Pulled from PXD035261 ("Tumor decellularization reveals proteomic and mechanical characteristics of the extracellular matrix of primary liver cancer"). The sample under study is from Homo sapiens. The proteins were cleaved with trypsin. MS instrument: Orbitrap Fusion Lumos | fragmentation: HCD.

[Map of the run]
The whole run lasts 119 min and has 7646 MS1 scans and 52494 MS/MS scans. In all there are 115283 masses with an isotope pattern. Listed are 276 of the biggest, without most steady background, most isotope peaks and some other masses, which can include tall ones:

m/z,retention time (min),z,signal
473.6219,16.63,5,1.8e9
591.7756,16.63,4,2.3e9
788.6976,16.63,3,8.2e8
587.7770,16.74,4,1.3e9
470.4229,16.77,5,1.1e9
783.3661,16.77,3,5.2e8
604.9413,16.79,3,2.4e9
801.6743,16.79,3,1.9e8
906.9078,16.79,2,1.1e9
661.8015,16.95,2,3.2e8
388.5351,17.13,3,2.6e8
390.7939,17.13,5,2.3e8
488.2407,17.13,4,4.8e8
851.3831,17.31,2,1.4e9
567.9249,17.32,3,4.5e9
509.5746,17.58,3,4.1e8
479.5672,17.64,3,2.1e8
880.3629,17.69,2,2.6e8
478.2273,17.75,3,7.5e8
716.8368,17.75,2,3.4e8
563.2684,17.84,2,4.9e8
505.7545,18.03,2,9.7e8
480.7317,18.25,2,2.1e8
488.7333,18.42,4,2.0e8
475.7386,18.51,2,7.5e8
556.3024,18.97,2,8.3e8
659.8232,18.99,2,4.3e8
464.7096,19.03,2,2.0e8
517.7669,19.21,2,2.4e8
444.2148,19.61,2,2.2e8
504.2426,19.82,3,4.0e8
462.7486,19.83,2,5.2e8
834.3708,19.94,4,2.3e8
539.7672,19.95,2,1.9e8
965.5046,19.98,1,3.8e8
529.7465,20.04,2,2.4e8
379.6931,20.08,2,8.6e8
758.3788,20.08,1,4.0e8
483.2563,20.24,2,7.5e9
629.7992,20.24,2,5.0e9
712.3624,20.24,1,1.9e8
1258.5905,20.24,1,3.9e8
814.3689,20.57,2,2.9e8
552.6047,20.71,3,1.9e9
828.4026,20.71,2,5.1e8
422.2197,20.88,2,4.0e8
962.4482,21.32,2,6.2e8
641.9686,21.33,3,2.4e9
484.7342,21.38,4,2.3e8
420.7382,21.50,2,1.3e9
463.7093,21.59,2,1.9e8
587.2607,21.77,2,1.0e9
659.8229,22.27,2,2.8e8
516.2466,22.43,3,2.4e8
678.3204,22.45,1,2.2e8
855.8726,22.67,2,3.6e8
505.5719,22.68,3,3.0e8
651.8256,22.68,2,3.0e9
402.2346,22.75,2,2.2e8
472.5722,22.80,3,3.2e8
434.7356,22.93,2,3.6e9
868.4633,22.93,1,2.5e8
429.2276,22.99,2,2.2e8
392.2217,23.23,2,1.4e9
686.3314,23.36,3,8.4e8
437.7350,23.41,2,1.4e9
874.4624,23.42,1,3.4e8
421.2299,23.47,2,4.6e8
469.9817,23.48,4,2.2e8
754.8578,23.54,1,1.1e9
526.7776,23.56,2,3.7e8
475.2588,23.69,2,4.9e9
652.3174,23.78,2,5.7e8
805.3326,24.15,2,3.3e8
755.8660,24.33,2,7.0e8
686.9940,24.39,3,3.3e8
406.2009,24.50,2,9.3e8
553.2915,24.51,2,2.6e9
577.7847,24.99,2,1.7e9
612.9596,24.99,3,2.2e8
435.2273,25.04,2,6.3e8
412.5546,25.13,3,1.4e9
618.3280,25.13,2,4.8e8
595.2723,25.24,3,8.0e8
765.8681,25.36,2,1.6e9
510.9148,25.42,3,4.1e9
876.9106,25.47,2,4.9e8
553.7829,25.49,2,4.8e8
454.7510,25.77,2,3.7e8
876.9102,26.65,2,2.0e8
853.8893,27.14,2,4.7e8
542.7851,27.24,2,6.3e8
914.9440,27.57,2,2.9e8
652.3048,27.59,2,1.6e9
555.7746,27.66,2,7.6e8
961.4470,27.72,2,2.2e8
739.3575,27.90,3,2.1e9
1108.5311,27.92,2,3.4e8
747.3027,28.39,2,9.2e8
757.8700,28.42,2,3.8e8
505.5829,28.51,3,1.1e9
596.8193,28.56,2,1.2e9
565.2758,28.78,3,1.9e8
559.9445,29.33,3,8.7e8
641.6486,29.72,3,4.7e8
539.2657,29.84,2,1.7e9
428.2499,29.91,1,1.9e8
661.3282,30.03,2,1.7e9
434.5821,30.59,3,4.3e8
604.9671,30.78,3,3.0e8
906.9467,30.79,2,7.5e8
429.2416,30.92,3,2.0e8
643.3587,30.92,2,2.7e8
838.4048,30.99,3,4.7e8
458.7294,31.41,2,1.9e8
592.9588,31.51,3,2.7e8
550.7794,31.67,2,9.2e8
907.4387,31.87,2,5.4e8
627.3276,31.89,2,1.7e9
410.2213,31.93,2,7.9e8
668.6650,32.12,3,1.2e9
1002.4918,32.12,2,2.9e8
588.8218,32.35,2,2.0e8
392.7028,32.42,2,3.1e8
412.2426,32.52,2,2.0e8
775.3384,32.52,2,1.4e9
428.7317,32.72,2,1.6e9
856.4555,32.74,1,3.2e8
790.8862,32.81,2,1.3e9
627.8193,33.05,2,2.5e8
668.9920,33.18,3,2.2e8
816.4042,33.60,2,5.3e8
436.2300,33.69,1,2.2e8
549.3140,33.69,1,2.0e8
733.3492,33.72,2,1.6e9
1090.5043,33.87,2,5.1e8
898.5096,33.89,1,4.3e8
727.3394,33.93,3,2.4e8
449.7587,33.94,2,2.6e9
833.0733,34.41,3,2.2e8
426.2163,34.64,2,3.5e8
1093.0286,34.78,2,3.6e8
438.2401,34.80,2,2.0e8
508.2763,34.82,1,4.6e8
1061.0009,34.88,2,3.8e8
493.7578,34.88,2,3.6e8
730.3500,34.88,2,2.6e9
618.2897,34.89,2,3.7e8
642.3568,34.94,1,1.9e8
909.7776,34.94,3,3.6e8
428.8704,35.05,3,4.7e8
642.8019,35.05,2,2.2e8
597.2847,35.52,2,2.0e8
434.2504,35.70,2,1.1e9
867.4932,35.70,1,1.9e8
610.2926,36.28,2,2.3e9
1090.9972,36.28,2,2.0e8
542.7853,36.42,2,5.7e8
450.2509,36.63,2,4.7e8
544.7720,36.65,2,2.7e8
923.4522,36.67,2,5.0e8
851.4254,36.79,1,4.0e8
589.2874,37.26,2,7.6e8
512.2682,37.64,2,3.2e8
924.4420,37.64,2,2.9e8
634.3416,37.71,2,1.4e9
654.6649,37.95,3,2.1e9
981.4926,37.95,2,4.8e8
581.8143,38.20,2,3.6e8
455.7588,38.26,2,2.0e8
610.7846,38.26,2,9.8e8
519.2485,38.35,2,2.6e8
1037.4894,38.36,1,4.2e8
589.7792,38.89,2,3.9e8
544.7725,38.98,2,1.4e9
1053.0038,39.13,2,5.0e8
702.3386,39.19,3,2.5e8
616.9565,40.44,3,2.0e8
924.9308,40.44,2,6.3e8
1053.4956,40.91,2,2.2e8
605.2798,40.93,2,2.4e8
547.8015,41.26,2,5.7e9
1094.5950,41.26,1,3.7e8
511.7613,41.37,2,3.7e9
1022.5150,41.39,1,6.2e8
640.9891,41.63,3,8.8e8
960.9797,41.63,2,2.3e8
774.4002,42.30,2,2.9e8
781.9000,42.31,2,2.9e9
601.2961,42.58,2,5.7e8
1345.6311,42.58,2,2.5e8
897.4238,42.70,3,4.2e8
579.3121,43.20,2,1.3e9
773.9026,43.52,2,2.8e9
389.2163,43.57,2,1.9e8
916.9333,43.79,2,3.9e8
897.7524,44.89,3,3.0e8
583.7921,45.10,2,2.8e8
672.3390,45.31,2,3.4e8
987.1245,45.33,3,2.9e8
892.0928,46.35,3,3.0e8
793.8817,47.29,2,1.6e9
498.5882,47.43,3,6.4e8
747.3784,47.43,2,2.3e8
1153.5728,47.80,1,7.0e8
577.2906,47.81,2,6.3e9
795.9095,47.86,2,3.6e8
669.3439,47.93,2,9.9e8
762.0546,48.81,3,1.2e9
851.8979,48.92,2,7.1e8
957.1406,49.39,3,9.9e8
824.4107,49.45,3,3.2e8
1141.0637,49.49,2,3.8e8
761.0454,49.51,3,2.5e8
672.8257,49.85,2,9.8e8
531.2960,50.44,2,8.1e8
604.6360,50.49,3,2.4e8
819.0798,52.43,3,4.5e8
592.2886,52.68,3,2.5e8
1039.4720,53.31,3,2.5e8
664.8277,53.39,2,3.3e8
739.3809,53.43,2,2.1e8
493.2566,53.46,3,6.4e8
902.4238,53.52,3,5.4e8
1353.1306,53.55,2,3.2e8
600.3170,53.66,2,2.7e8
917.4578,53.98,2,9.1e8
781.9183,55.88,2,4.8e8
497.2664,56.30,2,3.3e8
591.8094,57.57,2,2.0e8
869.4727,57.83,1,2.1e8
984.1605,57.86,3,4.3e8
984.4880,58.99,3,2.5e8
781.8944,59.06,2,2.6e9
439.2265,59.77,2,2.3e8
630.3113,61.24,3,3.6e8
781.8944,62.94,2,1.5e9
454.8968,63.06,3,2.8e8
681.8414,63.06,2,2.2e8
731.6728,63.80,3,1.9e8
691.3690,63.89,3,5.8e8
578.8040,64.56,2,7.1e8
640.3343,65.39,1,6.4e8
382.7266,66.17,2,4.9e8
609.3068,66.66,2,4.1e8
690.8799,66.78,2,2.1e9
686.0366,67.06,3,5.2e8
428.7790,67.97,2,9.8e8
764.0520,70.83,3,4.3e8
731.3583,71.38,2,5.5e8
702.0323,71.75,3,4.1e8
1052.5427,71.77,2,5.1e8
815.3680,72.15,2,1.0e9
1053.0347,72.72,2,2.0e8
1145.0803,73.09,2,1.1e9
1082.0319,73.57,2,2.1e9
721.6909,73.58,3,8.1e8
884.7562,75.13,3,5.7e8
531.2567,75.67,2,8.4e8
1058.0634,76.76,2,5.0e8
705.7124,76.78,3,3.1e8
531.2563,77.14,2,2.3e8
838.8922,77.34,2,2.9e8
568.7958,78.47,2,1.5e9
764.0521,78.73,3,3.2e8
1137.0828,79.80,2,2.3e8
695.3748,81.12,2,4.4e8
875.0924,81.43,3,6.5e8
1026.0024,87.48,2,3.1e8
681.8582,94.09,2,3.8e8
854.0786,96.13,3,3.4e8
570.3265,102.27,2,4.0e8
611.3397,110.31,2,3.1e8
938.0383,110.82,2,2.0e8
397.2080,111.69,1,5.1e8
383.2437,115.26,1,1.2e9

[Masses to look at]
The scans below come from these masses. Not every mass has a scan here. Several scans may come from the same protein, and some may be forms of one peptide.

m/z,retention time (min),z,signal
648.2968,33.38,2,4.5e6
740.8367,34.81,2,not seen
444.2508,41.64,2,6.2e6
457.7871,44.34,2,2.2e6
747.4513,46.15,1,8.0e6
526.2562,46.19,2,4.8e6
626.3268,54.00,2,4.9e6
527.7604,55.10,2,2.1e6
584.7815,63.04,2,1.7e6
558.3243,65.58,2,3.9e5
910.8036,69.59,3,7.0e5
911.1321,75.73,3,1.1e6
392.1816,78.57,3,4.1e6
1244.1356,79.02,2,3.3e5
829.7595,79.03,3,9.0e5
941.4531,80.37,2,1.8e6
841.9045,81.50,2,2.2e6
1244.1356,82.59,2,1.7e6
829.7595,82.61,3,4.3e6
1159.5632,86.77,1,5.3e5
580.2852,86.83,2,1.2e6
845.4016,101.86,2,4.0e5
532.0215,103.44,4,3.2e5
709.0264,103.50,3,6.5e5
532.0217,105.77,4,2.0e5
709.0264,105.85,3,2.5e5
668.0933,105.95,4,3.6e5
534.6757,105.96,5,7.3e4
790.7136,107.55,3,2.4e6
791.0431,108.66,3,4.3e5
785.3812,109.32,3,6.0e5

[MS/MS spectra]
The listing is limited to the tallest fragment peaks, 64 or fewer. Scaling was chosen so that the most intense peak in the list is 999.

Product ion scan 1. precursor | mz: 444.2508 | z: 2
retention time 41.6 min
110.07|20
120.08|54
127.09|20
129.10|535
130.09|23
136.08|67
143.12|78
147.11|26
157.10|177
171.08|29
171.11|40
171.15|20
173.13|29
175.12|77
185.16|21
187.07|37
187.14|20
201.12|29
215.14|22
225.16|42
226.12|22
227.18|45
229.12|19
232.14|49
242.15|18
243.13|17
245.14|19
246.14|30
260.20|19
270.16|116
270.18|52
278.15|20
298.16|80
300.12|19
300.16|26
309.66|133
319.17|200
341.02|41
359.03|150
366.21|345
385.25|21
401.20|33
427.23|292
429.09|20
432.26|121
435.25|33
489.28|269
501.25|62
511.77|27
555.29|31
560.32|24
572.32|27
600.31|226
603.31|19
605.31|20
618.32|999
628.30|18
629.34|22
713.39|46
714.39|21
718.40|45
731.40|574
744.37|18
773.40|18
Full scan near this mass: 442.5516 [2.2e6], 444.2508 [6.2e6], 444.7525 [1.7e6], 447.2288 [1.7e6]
Peak assignments:
175.12 y1 +R
232.14 y2 +G
319.17 y3 +S
432.26 y4 +L
489.28 y5 +G
245.14 y5²⁺
618.32 y6 +Q(deam)
309.66 y6²⁺
731.40 y7 +L
366.21 y7²⁺
157.10 b2 +GV
270.18 b3 +L
600.31 y6-H2O
129.10 a2
435.25 p-H2O²⁺
143.12 int. GL-CO
171.11 int. GL
173.13 int. LS-CO
187.07 int. Q(deam)G
201.12 int. LS
215.14 int. LQ(deam)-CO
243.13 int. LQ(deam)
300.16 int. LQ(deam)G
Call: GVLQ(deam)GLSGR [very strong]
Protein: EMILIN-1 (EMILIN1, Q9Y6C2)

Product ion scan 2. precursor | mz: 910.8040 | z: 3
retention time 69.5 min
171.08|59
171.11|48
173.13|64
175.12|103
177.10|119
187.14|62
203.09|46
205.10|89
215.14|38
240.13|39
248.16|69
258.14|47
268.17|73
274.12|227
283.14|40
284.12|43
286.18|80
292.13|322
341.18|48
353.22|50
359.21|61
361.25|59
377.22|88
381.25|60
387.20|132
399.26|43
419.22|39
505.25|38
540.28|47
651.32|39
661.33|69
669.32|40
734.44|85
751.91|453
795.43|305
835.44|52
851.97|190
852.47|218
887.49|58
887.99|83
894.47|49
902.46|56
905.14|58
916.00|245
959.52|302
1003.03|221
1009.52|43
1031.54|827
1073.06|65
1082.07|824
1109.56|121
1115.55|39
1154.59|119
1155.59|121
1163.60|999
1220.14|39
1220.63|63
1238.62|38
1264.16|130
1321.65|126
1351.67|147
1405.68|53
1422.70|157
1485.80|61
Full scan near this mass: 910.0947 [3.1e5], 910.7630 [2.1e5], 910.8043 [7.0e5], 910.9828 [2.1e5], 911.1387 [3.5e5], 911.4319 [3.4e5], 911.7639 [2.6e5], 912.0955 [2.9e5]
Peak assignments:
175.12 y1 +R
751.91 y15²⁺
795.43 y16²⁺ +S
851.97 y17²⁺ +L
887.49 y18²⁺ +A
916.00 y19²⁺ +G
959.52 y20²⁺ +S
1003.03 y21²⁺ +S
1031.54 y22²⁺ +G
1082.07 y23²⁺ +T
1163.60 y24²⁺ +Y
1220.14 y25²⁺ +L
205.10 b2 +GF
292.13 b3 +S
669.32 b6 +LYT
1485.80 y15-NH3
1073.06 y23-H2O²⁺
1154.59 y24-H2O²⁺
274.12 b3-H2O
387.20 b4-H2O
651.32 b6-H2O
177.10 a2
905.14 p-NH3³⁺
283.14 int. GPQ
852.47 y17²⁺+i
887.99 y18²⁺+i
1220.63 y25²⁺+i
Call: GFSLYTGSSGALSPGGPQAQIAPRPASR [strong]
Protein: EMILIN-1 (EMILIN1, Q9Y6C2)

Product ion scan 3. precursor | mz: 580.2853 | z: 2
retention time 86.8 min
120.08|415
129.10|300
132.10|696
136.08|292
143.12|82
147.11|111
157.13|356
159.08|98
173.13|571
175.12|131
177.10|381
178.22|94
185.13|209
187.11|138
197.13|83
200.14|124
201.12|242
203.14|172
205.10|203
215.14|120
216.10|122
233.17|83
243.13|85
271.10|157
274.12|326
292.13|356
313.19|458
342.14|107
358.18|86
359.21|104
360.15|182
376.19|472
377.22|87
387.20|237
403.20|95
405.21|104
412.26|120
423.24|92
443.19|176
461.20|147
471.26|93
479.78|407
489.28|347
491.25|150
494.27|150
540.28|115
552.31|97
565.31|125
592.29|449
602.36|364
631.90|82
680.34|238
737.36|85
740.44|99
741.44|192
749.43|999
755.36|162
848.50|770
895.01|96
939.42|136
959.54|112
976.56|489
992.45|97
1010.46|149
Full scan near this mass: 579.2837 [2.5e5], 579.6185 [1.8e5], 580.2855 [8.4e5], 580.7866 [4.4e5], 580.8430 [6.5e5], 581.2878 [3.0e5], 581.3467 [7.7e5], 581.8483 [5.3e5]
Peak assignments:
132.10 y1 +L
203.14 y2 +A
491.25 y6
592.29 y7 +T
755.36 y8 +Y
205.10 b2 +GF
292.13 b3 +S
405.21 b4 +L
185.13 y2-H2O
274.12 b3-H2O
387.20 b4-H2O
939.42 b10-H2O
1010.46 b11-H2O
177.10 a2
377.22 a4
216.10 int. SGA
120.08 immonium F
136.08 immonium Y
Call: GFSLYTGSSGAL [very strong]
Protein: EMILIN-1 (EMILIN1, Q9Y6C2)

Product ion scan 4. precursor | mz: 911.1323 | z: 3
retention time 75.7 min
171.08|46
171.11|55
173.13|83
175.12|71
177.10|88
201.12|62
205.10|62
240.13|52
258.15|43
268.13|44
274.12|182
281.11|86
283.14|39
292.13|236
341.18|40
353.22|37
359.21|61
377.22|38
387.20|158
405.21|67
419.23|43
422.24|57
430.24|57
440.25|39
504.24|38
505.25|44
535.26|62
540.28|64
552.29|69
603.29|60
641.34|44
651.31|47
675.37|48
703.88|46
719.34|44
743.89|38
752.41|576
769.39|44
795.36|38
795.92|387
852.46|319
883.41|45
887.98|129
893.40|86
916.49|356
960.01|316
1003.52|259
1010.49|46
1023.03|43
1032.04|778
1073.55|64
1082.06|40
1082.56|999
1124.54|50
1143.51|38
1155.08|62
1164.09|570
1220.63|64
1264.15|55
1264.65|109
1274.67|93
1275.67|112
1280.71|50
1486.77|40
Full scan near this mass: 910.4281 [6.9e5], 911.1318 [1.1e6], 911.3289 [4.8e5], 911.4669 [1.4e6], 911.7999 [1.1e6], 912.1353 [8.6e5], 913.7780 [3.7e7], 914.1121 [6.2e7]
Compared with scan 2, the neutral mass is about 0.98 Da heavier. Shared peaks include that scan's b2, b3 and y1. Shifted by that mass, divided by the ion's charge: that scan's y15²⁺ to 752.41, y16²⁺ to 795.92, y17²⁺ to 852.46, y18²⁺ to 887.98, y19²⁺ to 916.49.
Peak assignments:
175.12 y1 +R
430.24 y4 +PAS
675.37 y13²⁺
703.88 y14²⁺ +G
752.41 y15²⁺ +P
795.92 y16²⁺ +S
852.46 y17²⁺ +L
887.98 y18²⁺ +A
916.49 y19²⁺ +G
960.01 y20²⁺ +S
1003.52 y21²⁺ +S
1032.04 y22²⁺ +G
1082.56 y23²⁺ +T
1164.09 y24²⁺ +Y
1220.63 y25²⁺ +L
1264.15 y26²⁺ +S
205.10 b2 +GF
292.13 b3 +S
405.21 b4 +L
1486.77 y15-NH3
743.89 y15-NH3²⁺
1023.03 y22-H2O²⁺
1073.55 y23-H2O²⁺
1155.08 y24-H2O²⁺
274.12 b3-H2O
387.20 b4-H2O
651.31 b6-H2O
795.36 b8-H2O
177.10 a2
377.22 a4
173.13 int. SL-CO
201.12 int. SL
283.14 int. GPQ
1264.65 y26²⁺+i
Call: GFSLYTGSSGALSPGGPQAQ(deam)IAPRPASR [weak] or GFSLYTGSSGALSPGGPQ(deam)AQIAPRPASR [weak]
Same sequence; the site is what is uncertain.
Protein: EMILIN-1 (EMILIN1, Q9Y6C2)

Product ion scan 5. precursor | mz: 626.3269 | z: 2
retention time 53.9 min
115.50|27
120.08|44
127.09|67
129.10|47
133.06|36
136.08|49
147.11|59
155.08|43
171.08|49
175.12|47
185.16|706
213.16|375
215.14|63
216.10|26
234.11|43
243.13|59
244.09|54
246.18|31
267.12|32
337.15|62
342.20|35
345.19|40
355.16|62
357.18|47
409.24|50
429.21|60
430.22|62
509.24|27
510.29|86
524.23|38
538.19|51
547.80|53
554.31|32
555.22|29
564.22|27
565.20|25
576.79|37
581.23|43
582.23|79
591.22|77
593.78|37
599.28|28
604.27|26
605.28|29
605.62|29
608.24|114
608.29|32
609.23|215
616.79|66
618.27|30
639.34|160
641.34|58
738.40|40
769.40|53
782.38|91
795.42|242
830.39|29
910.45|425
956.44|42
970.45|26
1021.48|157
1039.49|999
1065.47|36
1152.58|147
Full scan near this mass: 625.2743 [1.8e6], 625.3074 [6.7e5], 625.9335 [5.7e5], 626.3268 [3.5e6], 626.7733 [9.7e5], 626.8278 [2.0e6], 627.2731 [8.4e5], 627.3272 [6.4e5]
Peak assignments:
147.11 y1 +K
246.18 y2 +V
409.24 y3 +Y
510.29 y4 +T
639.34 y5 +E
738.40 y6 +V
795.42 y7 +G
910.45 y8 +D
1039.49 y9 +E
1152.58 y10 +L
576.79 y10²⁺
213.16 b2 +VL
342.20 b3 +E
129.10 y1-H2O
1021.48 y9-H2O
185.16 a2
215.14 int. LE-CO
243.13 int. LE
136.08 immonium Y
Call: VLEDGVETYVK [very strong]
Protein: EMILIN-1 (EMILIN1, Q9Y6C2)

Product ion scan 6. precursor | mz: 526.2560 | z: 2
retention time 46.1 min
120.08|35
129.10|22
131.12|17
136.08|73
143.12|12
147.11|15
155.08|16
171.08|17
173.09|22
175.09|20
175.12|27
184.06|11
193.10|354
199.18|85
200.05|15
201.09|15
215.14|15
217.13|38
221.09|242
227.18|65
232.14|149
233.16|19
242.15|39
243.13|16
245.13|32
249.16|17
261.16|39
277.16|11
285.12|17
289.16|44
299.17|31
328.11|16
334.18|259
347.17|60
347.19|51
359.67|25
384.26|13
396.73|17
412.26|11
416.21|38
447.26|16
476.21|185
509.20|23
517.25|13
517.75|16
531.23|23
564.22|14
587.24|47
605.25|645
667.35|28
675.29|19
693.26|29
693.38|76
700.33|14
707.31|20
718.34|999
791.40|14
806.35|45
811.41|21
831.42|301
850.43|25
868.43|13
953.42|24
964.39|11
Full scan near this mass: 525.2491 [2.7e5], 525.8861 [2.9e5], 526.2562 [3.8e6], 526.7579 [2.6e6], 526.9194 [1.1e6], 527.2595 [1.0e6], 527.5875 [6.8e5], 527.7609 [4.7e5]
Peak assignments:
175.12 y1 +R
232.14 y2 +G
347.17 y3 +D
476.21 y4 +E
605.25 y5 +E
718.34 y6 +L
359.67 y6²⁺
831.42 y7 +L
416.21 y7²⁺
221.09 b2 +GY
334.18 b3 +L
447.26 b4 +L
587.24 y5-H2O
700.33 y6-H2O
193.10 a2
517.25 p-H2O²⁺
199.18 int. LL-CO
215.14 int. LE-CO
227.18 int. LL
243.13 int. LE
249.16 int. YL-CO
277.16 int. YL
136.08 immonium Y
Call: GYLLEEDGR [very strong]
Protein: Fibrillin-3 (FBN3, Q75N90)

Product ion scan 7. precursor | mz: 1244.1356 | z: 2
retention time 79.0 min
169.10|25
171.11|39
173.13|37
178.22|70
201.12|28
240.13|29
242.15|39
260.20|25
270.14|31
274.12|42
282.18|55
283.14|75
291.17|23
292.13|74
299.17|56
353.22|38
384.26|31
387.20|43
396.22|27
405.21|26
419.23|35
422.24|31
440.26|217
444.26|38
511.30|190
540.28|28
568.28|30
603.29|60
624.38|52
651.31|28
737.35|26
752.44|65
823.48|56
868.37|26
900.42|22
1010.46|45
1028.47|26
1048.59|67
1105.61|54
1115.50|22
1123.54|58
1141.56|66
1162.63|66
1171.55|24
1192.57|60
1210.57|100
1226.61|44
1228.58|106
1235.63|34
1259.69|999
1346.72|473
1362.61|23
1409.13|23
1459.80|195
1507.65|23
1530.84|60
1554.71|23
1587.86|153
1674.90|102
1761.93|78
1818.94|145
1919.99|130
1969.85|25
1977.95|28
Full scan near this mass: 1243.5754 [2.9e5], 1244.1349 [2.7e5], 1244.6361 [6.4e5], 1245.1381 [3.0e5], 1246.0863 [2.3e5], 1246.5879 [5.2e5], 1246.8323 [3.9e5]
Against scan 3, the neutral mass is about 1327.70 Da heavier. The peaks in common include that scan's b3 and b4. Shifted by that mass: that scan's y1 to 1459.80 (y15 here), y2 to 1530.84 (y16 here), y6 to 1818.94 (y20 here), y7 to 1919.99 (y21 here).
Peak assignments:
440.26 y4
511.30 y5 +A
624.38 y6 +I
752.44 y7 +Q
823.48 y8 +A
1048.59 y10 +PQ
1105.61 y11 +G
1162.63 y12 +G
1259.69 y13 +P
1346.72 y14 +S
1459.80 y15 +L
1530.84 y16 +A
1587.86 y17 +G
1674.90 y18 +S
1761.93 y19 +S
1818.94 y20 +G
1919.99 y21 +T
292.13 b3 +GFS
405.21 b4 +L
568.28 b5 +Y
900.42 b9
1028.47 b11 +GA
1141.56 b12 +L
1228.58 b13 +S
169.10 y2-H2O
274.12 b3-H2O
387.20 b4-H2O
651.31 b6-H2O
1010.46 b11-H2O
1123.54 b12-H2O
1210.57 b13-H2O
540.28 a5
1235.63 p-NH3²⁺
173.13 int. SL-CO
201.12 int. SL
242.15 int. QI
282.18 int. IAP
283.14 int. GPQ
Call: GFSLYTGSSGALSPGGPQAQIAPRPA [very strong]
Protein: EMILIN-1 (EMILIN1, Q9Y6C2)

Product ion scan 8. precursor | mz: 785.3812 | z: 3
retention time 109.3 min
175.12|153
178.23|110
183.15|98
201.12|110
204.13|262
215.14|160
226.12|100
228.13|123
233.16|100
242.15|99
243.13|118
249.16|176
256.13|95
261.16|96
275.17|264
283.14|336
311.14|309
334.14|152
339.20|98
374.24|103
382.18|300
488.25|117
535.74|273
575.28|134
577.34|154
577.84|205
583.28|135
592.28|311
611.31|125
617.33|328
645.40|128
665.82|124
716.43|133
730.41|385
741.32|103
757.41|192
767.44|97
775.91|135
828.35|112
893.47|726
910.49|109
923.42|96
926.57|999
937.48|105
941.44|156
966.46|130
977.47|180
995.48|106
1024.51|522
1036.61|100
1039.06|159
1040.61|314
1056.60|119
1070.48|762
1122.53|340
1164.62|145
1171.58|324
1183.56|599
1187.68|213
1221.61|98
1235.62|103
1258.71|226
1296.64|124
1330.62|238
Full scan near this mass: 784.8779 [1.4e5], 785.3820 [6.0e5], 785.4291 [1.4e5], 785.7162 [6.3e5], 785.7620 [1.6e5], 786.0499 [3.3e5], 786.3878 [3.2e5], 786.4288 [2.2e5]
Peak assignments:
204.13 y2 +GK
275.17 y3 +A
374.24 y4 +V
617.33 y6 +NE
730.41 y7 +L
893.47 y8 +Y
1024.51 y9 +M
1171.58 y10 +F
741.32 b7
828.35 b8 +S
941.44 b9 +L
1070.48 b10 +E
535.74 b10²⁺
1183.56 b11 +L
592.28 b11²⁺
1330.62 b12 +F
665.82 b12²⁺
923.42 b9-H2O
583.28 b11-H2O²⁺
201.12 int. SL
215.14 int. LE-CO
228.13 int. LN
233.16 int. LF-CO
243.13 int. LE
261.16 int. LF
Call: DGTTHQTSLELFMYLNEVAGK [very strong]
Protein: Argininosuccinate synthase (ASS1, P00966)
Looks chimeric with: FYAFNPLAGGLLTGK [z=2] - b2 311.14, b3 382.18, y7 645.40, y8 716.43, y10 926.57, y11 1040.61, y12 1187.68, y13 1258.71

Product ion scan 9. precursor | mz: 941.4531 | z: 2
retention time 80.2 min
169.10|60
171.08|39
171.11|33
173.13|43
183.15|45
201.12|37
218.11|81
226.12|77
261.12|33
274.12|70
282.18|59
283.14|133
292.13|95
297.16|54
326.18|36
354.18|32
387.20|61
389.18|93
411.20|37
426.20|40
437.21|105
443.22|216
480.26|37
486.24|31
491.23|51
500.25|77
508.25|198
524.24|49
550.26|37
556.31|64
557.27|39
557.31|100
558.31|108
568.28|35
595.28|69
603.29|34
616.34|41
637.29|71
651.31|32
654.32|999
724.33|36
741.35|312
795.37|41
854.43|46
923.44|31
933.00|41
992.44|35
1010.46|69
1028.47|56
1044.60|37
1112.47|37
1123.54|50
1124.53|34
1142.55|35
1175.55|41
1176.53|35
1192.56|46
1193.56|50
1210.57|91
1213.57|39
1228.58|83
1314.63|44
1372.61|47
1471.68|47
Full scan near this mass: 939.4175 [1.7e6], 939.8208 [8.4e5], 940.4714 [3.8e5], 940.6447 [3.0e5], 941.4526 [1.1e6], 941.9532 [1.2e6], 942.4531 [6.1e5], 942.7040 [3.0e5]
Compared with scan 7, the neutral mass is about 605.37 Da lighter. Recurring here: scan 7's b3, b5, b11 and b13. Moved by the same mass: that scan's y8 to 218.11 (y2 here), y10 to 443.22 (y4 here), y11 to 500.25 (y5 here), y12 to 557.27 (y6 here), y13 to 654.32 (y7 here).
Peak assignments:
218.11 y2 +AQ
443.22 y4 +PQ
500.25 y5 +G
557.27 y6 +G
654.32 y7 +P
741.35 y8 +S
854.43 y9 +L
1213.57 y14
1314.63 y15 +T
292.13 b3 +GFS
568.28 b5 +LY
1028.47 b11
1228.58 b13 +LS
426.20 y4-NH3
637.29 y7-NH3
724.33 y8-NH3
274.12 b3-H2O
387.20 b4-H2O
550.26 b5-H2O
651.31 b6-H2O
795.37 b8-H2O
1010.46 b11-H2O
1123.54 b12-H2O
1210.57 b13-H2O
173.13 int. SL-CO
201.12 int. SL
226.12 int. PQ
283.14 int. GPQ
297.16 int. PQA
354.18 int. GPQA
437.21 int. PGGPQ
508.25 int. PGGPQA
Call: GFSLYTGSSGALSPGGPQAQ [very strong]
Protein: EMILIN-1 (EMILIN1, Q9Y6C2)

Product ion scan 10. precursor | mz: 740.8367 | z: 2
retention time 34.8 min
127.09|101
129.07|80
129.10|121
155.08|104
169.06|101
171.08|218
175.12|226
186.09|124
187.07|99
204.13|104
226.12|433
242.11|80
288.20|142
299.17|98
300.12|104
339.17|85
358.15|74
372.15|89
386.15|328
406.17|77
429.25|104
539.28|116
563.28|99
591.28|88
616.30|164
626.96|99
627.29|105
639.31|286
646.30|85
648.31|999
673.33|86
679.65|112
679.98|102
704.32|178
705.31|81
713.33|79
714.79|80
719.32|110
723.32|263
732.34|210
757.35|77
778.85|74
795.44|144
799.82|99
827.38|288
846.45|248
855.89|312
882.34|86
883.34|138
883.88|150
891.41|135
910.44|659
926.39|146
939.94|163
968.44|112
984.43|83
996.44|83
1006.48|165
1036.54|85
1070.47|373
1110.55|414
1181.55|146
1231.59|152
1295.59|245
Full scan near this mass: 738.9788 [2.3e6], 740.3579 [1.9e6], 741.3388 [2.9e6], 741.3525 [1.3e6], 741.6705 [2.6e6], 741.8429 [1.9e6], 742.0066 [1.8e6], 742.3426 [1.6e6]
Peak assignments:
175.12 y1 +R
910.44 y7
1070.47 y8 +C(cam)
1295.59 y10 +PQ
186.09 b2 +GQ
846.45 y7-CH4SO
1006.48 y8-CH4SO
1231.59 y10-CH4SO
169.06 b2-NH3
386.15 int. PQC(cam)
Call: GQPQC(cam)PQSIM(ox)YR [weak] or GQPQC(cam)P(ox)QSIMYR [very weak]
Same sequence; the site is what is uncertain.
Protein: EMILIN-1 (EMILIN1, Q9Y6C2)

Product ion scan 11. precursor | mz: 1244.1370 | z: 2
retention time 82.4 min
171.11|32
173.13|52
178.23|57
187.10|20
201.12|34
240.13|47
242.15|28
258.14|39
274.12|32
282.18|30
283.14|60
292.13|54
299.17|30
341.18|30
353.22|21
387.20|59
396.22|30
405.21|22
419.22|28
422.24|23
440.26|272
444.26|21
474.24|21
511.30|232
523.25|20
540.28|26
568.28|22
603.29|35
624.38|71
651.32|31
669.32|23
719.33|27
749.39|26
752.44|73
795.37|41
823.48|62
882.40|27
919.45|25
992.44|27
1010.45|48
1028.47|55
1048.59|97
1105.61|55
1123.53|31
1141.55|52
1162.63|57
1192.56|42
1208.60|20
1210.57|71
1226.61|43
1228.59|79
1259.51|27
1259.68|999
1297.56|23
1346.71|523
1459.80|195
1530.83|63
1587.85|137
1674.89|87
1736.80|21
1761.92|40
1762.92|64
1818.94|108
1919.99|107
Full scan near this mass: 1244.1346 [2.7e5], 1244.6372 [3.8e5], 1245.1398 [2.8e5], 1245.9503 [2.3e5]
Same precursor as scan 7, but 3 min later. The peaks in common include that scan's y14, y15, y16, y17, y18, y19, y20 and y21.
Peak assignments:
440.26 y4
511.30 y5 +A
624.38 y6 +I
752.44 y7 +Q
823.48 y8 +A
1048.59 y10 +PQ
1105.61 y11 +G
1162.63 y12 +G
1259.68 y13 +P
1346.71 y14 +S
1459.80 y15 +L
1530.83 y16 +A
1587.85 y17 +G
1674.89 y18 +S
1761.92 y19 +S
1818.94 y20 +G
1919.99 y21 +T
292.13 b3 +GFS
405.21 b4 +L
568.28 b5 +Y
669.32 b6 +T
1028.47 b11
1141.55 b12 +L
1228.59 b13 +S
274.12 b3-H2O
387.20 b4-H2O
651.32 b6-H2O
795.37 b8-H2O
882.40 b9-H2O
1010.45 b11-H2O
1123.53 b12-H2O
1210.57 b13-H2O
540.28 a5
173.13 int. SL-CO
201.12 int. SL
242.15 int. QI
282.18 int. IAP
283.14 int. GPQ
1762.92 y19+i
Call: GFSLYTGSSGALSPGGPQAQIAPRPA [very strong]
Protein: EMILIN-1 (EMILIN1, Q9Y6C2)

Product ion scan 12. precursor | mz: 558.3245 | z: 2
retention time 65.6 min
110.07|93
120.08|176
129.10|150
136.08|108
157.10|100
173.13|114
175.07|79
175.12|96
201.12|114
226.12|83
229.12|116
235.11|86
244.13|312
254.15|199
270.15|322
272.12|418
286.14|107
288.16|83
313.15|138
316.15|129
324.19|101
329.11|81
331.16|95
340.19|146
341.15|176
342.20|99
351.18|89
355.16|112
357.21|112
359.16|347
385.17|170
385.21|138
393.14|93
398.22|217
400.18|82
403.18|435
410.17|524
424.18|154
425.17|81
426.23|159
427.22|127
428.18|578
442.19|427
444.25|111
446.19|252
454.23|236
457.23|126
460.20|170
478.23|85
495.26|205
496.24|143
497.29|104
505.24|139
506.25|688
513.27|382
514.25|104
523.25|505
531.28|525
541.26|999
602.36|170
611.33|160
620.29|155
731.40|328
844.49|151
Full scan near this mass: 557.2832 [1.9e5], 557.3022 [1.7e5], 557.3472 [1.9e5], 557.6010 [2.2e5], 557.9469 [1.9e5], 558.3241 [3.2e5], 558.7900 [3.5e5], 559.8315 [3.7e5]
Peak assignments:
175.12 y1 +R
602.36 y6
731.40 y7 +E
844.49 y8 +I
254.15 b3-H2O
Call: GTLIESGIIGR [moderate]
Protein: ATP-binding cassette sub-family D member 3 (ABCD3, P28288), if the peptide is right

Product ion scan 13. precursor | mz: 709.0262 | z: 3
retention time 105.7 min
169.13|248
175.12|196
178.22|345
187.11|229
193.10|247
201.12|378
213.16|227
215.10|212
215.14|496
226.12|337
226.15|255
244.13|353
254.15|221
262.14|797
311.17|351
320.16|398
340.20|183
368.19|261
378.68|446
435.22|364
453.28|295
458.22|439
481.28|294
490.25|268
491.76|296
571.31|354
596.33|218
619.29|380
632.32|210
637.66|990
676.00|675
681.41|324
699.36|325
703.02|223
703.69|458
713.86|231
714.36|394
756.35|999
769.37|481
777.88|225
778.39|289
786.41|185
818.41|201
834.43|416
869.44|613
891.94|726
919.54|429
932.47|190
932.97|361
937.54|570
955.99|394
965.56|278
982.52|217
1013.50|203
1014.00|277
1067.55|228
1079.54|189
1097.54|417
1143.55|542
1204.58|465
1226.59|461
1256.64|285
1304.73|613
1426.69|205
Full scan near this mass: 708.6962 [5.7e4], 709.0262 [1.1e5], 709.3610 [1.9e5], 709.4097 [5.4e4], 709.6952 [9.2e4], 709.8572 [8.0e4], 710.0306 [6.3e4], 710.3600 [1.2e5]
Peak assignments:
262.14 y2 +N(deam)K
490.25 y4 +VE
619.29 y5 +Q(deam)
756.35 y6 +H
378.68 y6²⁺
869.44 y7 +L
435.22 y7²⁺
982.52 y8 +I
491.76 y8²⁺
1097.54 y9 +D
1226.59 y10 +E
1426.69 y12 +SL
713.86 y12²⁺
777.88 y13²⁺ +Q
834.43 y14²⁺ +L
891.94 y15²⁺ +D
955.99 y16²⁺ +K
637.66 y16³⁺
1013.50 y17²⁺ +D
676.00 y17³⁺
215.10 b2 +VD
458.22 b4 +KD
571.31 b5 +L
699.36 b6 +Q
1143.55 b10
1256.64 b11 +I
818.41 b14²⁺ +LHQ(deam)
932.47 b16²⁺ +VE
244.13 y2-H2O
1079.54 y9-H2O
769.37 b7-NH3
187.11 a2
703.02 p-H2O³⁺
201.12 int. SL
714.36 y12²⁺+i
778.39 y13²⁺+i
932.97 b16²⁺+i
1014.00 y17²⁺+i
Call: VDKDLQSLEDILHQ(deam)VEN(deam)K [very strong]
Protein: Fibrinogen gamma chain (FGG, P02679)

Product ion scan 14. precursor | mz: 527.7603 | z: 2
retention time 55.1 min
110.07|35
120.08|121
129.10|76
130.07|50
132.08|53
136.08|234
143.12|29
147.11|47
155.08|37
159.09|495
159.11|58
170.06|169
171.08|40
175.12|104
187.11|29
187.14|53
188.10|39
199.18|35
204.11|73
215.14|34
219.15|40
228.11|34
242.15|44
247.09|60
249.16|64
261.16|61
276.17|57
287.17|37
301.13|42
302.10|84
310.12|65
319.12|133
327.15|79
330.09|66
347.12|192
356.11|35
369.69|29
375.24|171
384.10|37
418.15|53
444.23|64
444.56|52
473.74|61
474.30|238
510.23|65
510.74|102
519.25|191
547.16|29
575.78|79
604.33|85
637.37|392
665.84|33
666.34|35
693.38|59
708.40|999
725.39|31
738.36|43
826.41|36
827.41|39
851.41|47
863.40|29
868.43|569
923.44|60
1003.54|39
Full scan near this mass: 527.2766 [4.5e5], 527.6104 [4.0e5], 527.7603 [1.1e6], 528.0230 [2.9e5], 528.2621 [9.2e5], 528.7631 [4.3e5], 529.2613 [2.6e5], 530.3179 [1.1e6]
Peak assignments:
175.12 y1 +R
276.17 y2 +T
375.24 y3 +V
474.30 y4 +V
637.37 y5 +Y
708.40 y6 +A
868.43 y7 +C(cam)
347.12 b2 +WC(cam)
418.15 b3 +A
851.41 y7-NH3
319.12 a2
519.25 p-NH3²⁺
136.08 immonium Y
159.09 immonium W
Call: WC(cam)AYVVTR [very strong]
Protein: EMILIN-1 (EMILIN1, Q9Y6C2)

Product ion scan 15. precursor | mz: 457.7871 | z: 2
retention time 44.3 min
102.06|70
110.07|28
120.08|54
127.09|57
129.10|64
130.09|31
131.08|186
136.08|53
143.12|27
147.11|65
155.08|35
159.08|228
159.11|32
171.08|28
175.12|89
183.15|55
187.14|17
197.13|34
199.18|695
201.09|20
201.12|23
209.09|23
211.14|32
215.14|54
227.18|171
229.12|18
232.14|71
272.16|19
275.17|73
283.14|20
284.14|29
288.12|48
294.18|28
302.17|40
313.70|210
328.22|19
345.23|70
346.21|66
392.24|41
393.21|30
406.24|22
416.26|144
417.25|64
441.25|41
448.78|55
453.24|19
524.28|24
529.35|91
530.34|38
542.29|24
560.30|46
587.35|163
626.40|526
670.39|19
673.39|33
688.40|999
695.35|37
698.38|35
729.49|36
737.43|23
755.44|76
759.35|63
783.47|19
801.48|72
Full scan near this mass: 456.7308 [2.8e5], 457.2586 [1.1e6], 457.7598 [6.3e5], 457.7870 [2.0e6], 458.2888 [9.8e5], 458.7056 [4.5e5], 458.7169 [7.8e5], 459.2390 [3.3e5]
Peak assignments:
175.12 y1 +R
417.25 y3 +LE
530.34 y4 +L
587.35 y5 +G
294.18 y5²⁺
688.40 y6 +T
801.48 y7 +L
227.18 b2 +IL
328.22 b3 +T
670.39 y6-H2O
783.47 y7-H2O
392.24 y7-H2O²⁺
199.18 a2
448.78 p-H2O²⁺
131.08 int. TG-CO
159.08 int. TG
187.14 int. LT-CO
197.13 int. LT-H2O
215.14 int. LT
272.16 int. LTG
102.06 immonium E
Call: ILTGLLER [very strong]
Protein: F-box only protein 16 (FBXO16, Q8IX29)

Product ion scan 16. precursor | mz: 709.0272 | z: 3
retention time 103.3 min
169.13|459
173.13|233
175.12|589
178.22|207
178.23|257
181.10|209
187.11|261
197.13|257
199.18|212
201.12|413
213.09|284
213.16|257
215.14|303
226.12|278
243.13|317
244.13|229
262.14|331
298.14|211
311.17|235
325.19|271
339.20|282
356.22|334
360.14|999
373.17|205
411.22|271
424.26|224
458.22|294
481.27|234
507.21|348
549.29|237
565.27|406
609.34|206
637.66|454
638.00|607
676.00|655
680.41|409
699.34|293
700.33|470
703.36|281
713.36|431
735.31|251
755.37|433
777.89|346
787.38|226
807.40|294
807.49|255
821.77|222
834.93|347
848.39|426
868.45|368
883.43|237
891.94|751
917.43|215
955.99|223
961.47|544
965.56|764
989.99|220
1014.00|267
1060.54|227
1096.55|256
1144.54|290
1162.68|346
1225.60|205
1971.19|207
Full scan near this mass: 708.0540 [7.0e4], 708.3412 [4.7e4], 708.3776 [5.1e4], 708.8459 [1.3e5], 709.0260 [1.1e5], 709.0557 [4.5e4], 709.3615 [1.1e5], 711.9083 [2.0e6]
Same precursor as scan 13, but 2 min earlier. A modification may sit on another residue here, which would move the fragments between the two sites. The peaks in common include scan 13's b4, y2, y13²⁺, y15²⁺, y16²⁺, y16³⁺ and y17³⁺.
Peak assignments:
262.14 y2 +N(deam)K
755.37 y6
868.45 y7 +L
1096.55 y9 +DI
1225.60 y10 +E
713.36 y12²⁺ +SL
777.89 y13²⁺ +Q(deam)
891.94 y15²⁺ +DL
955.99 y16²⁺ +K
637.66 y16³⁺
676.00 y17³⁺ +D
458.22 b4
787.38 b7 +LQ(deam)S
1144.54 b10 +LED
989.99 b17²⁺
244.13 y2-H2O
373.17 y3-H2O
325.19 b3-H2O
883.43 b8-NH3
187.11 a2
703.36 p-NH3³⁺
638.00 y16³⁺+i
Call: VDKDLQ(deam)SLEDILHQVEN(deam)K [very strong]
Protein: Fibrinogen gamma chain (FGG, P02679)

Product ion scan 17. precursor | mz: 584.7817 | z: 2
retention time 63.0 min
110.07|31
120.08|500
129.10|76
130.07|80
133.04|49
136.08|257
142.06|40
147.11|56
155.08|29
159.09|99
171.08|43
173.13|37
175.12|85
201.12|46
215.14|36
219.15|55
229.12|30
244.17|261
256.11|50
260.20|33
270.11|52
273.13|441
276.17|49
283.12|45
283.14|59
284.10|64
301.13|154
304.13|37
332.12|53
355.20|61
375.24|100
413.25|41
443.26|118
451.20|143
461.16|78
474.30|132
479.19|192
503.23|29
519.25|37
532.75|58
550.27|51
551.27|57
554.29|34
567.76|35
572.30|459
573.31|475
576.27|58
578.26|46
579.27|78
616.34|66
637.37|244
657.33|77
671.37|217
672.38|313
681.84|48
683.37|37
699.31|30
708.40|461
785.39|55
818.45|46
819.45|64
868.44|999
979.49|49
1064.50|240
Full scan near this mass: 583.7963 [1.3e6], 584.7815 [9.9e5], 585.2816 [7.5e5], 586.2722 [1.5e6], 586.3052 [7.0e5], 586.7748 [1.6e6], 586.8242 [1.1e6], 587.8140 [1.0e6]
Compared with scan 14, this peptide measures about 114.04 Da heavier. Recurring here: that scan's y1, y2, y3, y4, y5, y6 and y7. Shifted by that mass: scan 14's b2 to 461.16 (b3 here).
Peak assignments:
175.12 y1 +R
276.17 y2 +T
375.24 y3 +V
474.30 y4 +V
637.37 y5 +Y
708.40 y6 +A
868.44 y7 +C(cam)
301.13 b2 +NW
461.16 b3 +C(cam)
519.25 y8-NH3²⁺
283.12 b2-H2O
284.10 b2-NH3
273.13 a2
576.27 p-NH3²⁺
173.13 int. VT-CO
201.12 int. VT
133.04 immonium C(cam)
136.08 immonium Y
159.09 immonium W
Call: NWC(cam)AYVVTR [very strong]
Protein: EMILIN-1 (EMILIN1, Q9Y6C2)

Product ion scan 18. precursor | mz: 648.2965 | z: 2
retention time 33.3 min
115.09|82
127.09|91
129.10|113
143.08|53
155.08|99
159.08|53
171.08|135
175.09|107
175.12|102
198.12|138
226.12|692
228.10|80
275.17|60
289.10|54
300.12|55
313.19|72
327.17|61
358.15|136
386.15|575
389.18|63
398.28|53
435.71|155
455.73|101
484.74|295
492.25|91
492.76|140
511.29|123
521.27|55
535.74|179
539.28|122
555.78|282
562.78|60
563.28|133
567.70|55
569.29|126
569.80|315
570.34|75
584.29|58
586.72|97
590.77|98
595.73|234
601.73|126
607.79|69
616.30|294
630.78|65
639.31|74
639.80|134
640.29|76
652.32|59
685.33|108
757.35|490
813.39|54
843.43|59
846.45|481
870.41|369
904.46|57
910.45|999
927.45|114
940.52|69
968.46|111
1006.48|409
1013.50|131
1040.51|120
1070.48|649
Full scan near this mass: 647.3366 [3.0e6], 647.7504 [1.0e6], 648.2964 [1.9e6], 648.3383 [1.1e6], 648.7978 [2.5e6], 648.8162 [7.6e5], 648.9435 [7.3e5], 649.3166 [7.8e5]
Peak assignments:
175.12 y1 +R
685.33 y5
813.39 y6 +Q
910.45 y7 +P
455.73 y7²⁺
1070.48 y8 +C(cam)
535.74 y8²⁺
226.12 b2 +PQ
386.15 b3 +C(cam)
846.45 y7-CH4SO
1006.48 y8-CH4SO
590.77 y9-H2O²⁺
198.12 a2
358.15 a3
616.30 p-CH4SO²⁺
Call: PQC(cam)PQSIM(ox)YR [very strong]
Protein: EMILIN-1 (EMILIN1, Q9Y6C2)

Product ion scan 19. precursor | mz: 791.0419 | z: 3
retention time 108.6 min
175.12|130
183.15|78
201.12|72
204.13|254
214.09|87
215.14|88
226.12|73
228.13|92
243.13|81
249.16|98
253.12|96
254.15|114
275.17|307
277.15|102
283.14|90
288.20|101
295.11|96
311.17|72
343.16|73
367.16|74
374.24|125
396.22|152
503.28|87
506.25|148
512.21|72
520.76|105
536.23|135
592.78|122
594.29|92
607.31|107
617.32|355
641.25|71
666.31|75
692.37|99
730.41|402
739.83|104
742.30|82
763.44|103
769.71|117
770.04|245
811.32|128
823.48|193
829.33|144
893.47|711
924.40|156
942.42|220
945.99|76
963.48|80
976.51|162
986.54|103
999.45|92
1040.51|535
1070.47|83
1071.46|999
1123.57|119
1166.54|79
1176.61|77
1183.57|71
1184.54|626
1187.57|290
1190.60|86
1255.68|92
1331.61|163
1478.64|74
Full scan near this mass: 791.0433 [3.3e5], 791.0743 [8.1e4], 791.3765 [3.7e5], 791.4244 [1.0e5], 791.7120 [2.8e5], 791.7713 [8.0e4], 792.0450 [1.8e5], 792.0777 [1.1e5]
Against scan 8, the neutral mass is about 16.98 Da heavier. The peaks in common include that scan's y2, y3, y4, y6, y7 and y8.
Peak assignments:
204.13 y2 +GK
275.17 y3 +A
374.24 y4 +V
503.28 y5 +E
617.32 y6 +N
730.41 y7 +L
893.47 y8 +Y
1040.51 y9 +M(ox)
520.76 y9²⁺
1187.57 y10 +F
594.29 y10²⁺
512.21 b5
641.25 b6 +Q(deam)
742.30 b7 +T
829.33 b8 +S
942.42 b9 +L
1071.46 b10 +E
536.23 b10²⁺
1184.54 b11 +L
592.78 b11²⁺
1331.61 b12 +F
666.31 b12²⁺
1478.64 b13 +M(ox)
739.83 b13²⁺
999.45 b17²⁺
976.51 y9-CH4SO
1123.57 y10-CH4SO
811.32 b8-H2O
924.40 b9-H2O
1166.54 b11-H2O
769.71 p-CH4SO³⁺
201.12 int. SL
215.14 int. LE-CO
228.13 int. LN
243.13 int. LE
249.16 int. YL-CO
277.15 int. YL
295.11 int. FM(ox)
343.16 int. NEV
770.04 p-CH4SO³⁺+i
Call: DGTTHQ(deam)TSLELFM(ox)YLNEVAGK [very strong]
Protein: Argininosuccinate synthase (ASS1, P00966)

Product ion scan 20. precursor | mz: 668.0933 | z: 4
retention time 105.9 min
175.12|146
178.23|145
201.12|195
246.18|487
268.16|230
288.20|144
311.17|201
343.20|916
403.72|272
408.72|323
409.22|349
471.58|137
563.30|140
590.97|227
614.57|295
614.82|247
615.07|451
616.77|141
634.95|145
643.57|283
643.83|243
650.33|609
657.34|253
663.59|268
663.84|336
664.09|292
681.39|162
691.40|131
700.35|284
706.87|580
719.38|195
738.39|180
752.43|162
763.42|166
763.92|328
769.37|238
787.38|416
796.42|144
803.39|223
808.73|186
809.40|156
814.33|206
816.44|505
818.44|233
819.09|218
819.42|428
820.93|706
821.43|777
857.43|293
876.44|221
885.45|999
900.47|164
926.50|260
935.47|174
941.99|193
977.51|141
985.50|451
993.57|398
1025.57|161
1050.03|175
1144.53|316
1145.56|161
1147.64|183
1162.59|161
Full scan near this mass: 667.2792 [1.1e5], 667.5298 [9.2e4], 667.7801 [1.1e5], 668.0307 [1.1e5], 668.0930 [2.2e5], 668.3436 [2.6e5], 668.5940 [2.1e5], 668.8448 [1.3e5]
Compared with scan 16, this peptide measures about 544.28 Da heavier. Shared peaks include that scan's b7 and b10. Shifted by that mass, divided by the ion's charge: that scan's y12²⁺ to 985.50 (y17²⁺ here), y13²⁺ to 1050.03 (y18²⁺ here), y16³⁺ to 819.09 (y21³⁺ here), y17³⁺ to 857.43 (y22³⁺ here).
Peak assignments:
246.18 y2 +VK
563.30 y5 +TSE
691.40 y6 +K
403.72 y7²⁺ +N(deam)
935.47 y8 +E
1162.59 y10 +QV
650.33 y11²⁺ +H
706.87 y12²⁺ +L
471.58 y12³⁺
763.42 y13²⁺ +I
820.93 y14²⁺ +D
885.45 y15²⁺ +E
941.99 y16²⁺ +L
985.50 y17²⁺ +S
657.34 y17³⁺
1050.03 y18²⁺ +Q(deam)
819.09 y21³⁺ +KDL
614.57 y21⁴⁺
857.43 y22³⁺ +D
343.20 b3 +VDK
700.35 b6 +DLQ(deam)
787.38 b7 +S
900.47 b8 +L
1144.53 b10 +ED
808.73 b21³⁺
1145.56 y10-NH3
876.44 y15-H2O²⁺
769.37 b7-H2O
663.59 p-H2O⁴⁺
663.84 p-NH3⁴⁺
201.12 int. SL
614.82 y21⁴⁺+i
615.07 y21⁴⁺+2i
664.09 p-NH3⁴⁺+i
819.42 y21³⁺+i
821.43 y14²⁺+i
Call: VDKDLQ(deam)SLEDILHQVEN(deam)KTSEVK [strong]
Protein: Fibrinogen gamma chain (FGG, P02679)

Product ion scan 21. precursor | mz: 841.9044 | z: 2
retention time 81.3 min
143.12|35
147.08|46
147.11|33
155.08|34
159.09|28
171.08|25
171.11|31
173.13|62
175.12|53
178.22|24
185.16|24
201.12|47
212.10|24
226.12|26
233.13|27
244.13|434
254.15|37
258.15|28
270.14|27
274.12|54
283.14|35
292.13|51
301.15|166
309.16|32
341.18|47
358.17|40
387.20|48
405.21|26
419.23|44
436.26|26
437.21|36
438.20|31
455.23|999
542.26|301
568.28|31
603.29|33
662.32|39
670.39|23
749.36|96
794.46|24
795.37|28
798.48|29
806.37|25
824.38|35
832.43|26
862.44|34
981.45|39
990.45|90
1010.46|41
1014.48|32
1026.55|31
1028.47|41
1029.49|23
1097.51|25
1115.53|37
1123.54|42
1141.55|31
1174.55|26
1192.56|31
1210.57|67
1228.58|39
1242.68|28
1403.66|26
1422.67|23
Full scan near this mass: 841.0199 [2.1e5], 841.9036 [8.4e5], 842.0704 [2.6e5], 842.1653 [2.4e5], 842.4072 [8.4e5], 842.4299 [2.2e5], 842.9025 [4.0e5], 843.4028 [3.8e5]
Compared with scan 9, the neutral mass is about 199.10 Da lighter. Recurring here: that scan's b3, b5, b11 and b13. Moved by the same mass: scan 9's y4 to 244.13 (y2 here), y5 to 301.15 (y3 here), y6 to 358.17 (y4 here), y7 to 455.23 (y5 here), y8 to 542.26 (y6 here).
Peak assignments:
147.08 y1 +Q
244.13 y2 +P
301.15 y3 +G
358.17 y4 +G
455.23 y5 +P
542.26 y6 +S
1014.48 y12
1115.53 y13 +T
292.13 b3 +GFS
405.21 b4 +L
568.28 b5 +Y
1028.47 b11
1141.55 b12 +L
1228.58 b13 +S
226.12 y2-H2O
283.14 y3-H2O
438.20 y5-NH3
274.12 b3-H2O
387.20 b4-H2O
795.37 b8-H2O
1010.46 b11-H2O
1123.54 b12-H2O
1210.57 b13-H2O
155.08 int. PG
173.13 int. SL-CO
201.12 int. SL
212.10 int. PGG
309.16 int. PGGP
Call: GFSLYTGSSGALSPGGPQ [very strong]
Protein: EMILIN-1 (EMILIN1, Q9Y6C2)

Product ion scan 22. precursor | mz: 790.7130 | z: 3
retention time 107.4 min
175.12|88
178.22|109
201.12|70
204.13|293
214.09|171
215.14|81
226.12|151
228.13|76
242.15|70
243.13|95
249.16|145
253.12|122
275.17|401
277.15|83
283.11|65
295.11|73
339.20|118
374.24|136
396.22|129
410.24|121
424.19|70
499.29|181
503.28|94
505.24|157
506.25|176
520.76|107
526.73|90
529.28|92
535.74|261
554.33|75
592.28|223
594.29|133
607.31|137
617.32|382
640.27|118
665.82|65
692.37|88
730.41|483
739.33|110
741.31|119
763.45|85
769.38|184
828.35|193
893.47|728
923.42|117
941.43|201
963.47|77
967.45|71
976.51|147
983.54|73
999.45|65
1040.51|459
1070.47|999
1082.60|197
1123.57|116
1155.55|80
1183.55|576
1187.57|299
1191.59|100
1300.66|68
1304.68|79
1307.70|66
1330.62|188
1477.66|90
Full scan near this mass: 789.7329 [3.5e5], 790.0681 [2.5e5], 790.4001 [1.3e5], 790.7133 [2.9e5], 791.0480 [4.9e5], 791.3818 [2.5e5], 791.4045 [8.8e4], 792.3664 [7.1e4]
Relative to scan 19, the neutral mass is about 0.99 Da lighter. The peaks in common include that scan's y5, y6, y7, y8, y9, y9²⁺, y10 and y10²⁺. Moved by the same mass: scan 19's b6 to 640.27, b7 to 741.31, b8 to 828.35, b9 to 941.43, b10 to 1070.47.
Peak assignments:
204.13 y2 +GK
275.17 y3 +A
374.24 y4 +V
503.28 y5 +E
617.32 y6 +N
730.41 y7 +L
893.47 y8 +Y
1040.51 y9 +M(ox)
520.76 y9²⁺
1187.57 y10 +F
594.29 y10²⁺
1300.66 y11 +L
640.27 b6
741.31 b7 +T
828.35 b8 +S
941.43 b9 +L
1070.47 b10 +E
535.74 b10²⁺
1183.55 b11 +L
592.28 b11²⁺
1330.62 b12 +F
665.82 b12²⁺
1477.66 b13 +M(ox)
739.33 b13²⁺
976.51 y9-CH4SO
1123.57 y10-CH4SO
923.42 b9-H2O
526.73 b10-H2O²⁺
1155.55 a11
769.38 p-CH4SO³⁺
201.12 int. SL
215.14 int. LE-CO
228.13 int. LN
243.13 int. LE
249.16 int. YL-CO
277.15 int. YL
295.11 int. FM(ox)
424.19 int. M(ox)YL
Call: DGTTHQTSLELFM(ox)YLNEVAGK [very strong]
Protein: Argininosuccinate synthase (ASS1, P00966)

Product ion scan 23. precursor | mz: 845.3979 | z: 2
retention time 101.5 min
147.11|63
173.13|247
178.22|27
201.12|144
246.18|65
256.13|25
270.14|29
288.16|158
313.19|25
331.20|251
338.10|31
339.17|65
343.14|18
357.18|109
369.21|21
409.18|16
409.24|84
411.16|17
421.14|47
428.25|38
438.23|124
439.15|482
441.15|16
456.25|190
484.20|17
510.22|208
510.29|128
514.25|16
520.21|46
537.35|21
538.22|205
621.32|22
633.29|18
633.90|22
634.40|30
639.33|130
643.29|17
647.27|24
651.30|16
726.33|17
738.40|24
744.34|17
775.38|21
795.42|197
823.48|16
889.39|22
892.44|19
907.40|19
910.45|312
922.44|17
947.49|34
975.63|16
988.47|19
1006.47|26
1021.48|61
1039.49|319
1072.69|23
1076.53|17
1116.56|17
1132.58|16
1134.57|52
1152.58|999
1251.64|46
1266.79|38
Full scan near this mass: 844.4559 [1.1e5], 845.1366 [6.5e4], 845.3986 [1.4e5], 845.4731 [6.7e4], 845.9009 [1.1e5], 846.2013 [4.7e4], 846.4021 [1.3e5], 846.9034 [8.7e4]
Against scan 5, the neutral mass is about 438.14 Da heavier. Shared peaks include scan 5's y3, y4, y5, y6, y7, y8, y9 and y10. Moved by the same mass: that scan's b2 to 651.30 (b6 here).
Peak assignments:
147.11 y1 +K
246.18 y2 +V
409.24 y3 +Y
510.29 y4 +T
639.33 y5 +E
738.40 y6 +V
795.42 y7 +G
910.45 y8 +D
1039.49 y9 +E
1152.58 y10 +L
1251.64 y11 +V
201.12 b2 +TV
288.16 b3 +S
439.15 b4 +C(triox)
538.22 b5 +V
651.30 b6 +L
621.32 y5-H2O
892.44 y8-H2O
1021.48 y9-H2O
1134.57 y10-H2O
270.14 b3-H2O
421.14 b4-H2O
520.21 b5-H2O
633.29 b6-H2O
173.13 a2
411.16 a4
510.22 a5
338.10 int. VSC(triox)
Call: TVSC(triox)VLEDGVETYVK [strong]
Protein: EMILIN-1 (EMILIN1, Q9Y6C2)

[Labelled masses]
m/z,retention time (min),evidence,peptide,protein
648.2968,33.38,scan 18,PQC(cam)PQSIM(ox)YR,EMILIN1
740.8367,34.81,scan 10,GQPQC(cam)PQSIM(ox)YR (site uncertain),EMILIN1
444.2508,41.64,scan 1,GVLQ(deam)GLSGR,EMILIN1
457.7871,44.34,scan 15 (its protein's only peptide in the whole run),ILTGLLER,FBXO16 (rests on one peptide)
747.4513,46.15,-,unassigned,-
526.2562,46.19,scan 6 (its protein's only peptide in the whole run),GYLLEEDGR,FBN3 (rests on one peptide)
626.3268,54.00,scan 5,VLEDGVETYVK,EMILIN1
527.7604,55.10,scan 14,WC(cam)AYVVTR,EMILIN1
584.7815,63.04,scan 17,NWC(cam)AYVVTR,EMILIN1
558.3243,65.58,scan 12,GTLIESGIIGR (uncertain),"ABCD3, if the peptide is right"
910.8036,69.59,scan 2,GFSLYTGSSGALSPGGPQAQIAPRPASR,EMILIN1
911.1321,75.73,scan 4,GFSLYTGSSGALSPGGPQAQ(deam)IAPRPASR (site uncertain),EMILIN1
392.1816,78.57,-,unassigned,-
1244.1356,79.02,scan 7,GFSLYTGSSGALSPGGPQAQIAPRPA,EMILIN1
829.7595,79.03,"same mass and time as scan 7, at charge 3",GFSLYTGSSGALSPGGPQAQIAPRPA,EMILIN1
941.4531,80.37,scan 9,GFSLYTGSSGALSPGGPQAQ,EMILIN1
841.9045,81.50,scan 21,GFSLYTGSSGALSPGGPQ,EMILIN1
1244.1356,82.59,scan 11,GFSLYTGSSGALSPGGPQAQIAPRPA,EMILIN1
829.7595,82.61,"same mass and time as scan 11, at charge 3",GFSLYTGSSGALSPGGPQAQIAPRPA,EMILIN1
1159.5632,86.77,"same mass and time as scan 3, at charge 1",GFSLYTGSSGAL,EMILIN1
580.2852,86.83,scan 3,GFSLYTGSSGAL,EMILIN1
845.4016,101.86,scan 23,TVSC(triox)VLEDGVETYVK,EMILIN1
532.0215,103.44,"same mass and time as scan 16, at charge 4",VDKDLQ(deam)SLEDILHQVEN(deam)K,FGG
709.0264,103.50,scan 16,VDKDLQ(deam)SLEDILHQVEN(deam)K,FGG
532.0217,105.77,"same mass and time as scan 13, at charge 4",VDKDLQSLEDILHQ(deam)VEN(deam)K,FGG
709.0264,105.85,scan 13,VDKDLQSLEDILHQ(deam)VEN(deam)K,FGG
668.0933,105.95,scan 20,VDKDLQ(deam)SLEDILHQVEN(deam)KTSEVK,FGG
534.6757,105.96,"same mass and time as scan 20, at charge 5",VDKDLQ(deam)SLEDILHQVEN(deam)KTSEVK,FGG
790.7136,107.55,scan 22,DGTTHQTSLELFM(ox)YLNEVAGK,ASS1
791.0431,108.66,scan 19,DGTTHQ(deam)TSLELFM(ox)YLNEVAGK,ASS1
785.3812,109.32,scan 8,DGTTHQTSLELFMYLNEVAGK,ASS1

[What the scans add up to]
- Scans 1, 2, 3, 4, 5, 7, 9, 10, 11, 14, 17, 18, 21 and 23: 12 peptides of EMILIN-1 (EMILIN1, Q9Y6C2). These scans cover residues 28-55, 58-81, 88-99 and 197-205 of its 1016 residues.
- Scans 13, 16 and 20: 2 peptides of Fibrinogen gamma chain (FGG, P02679). These scans cover residues 62-84 of its 453 residues.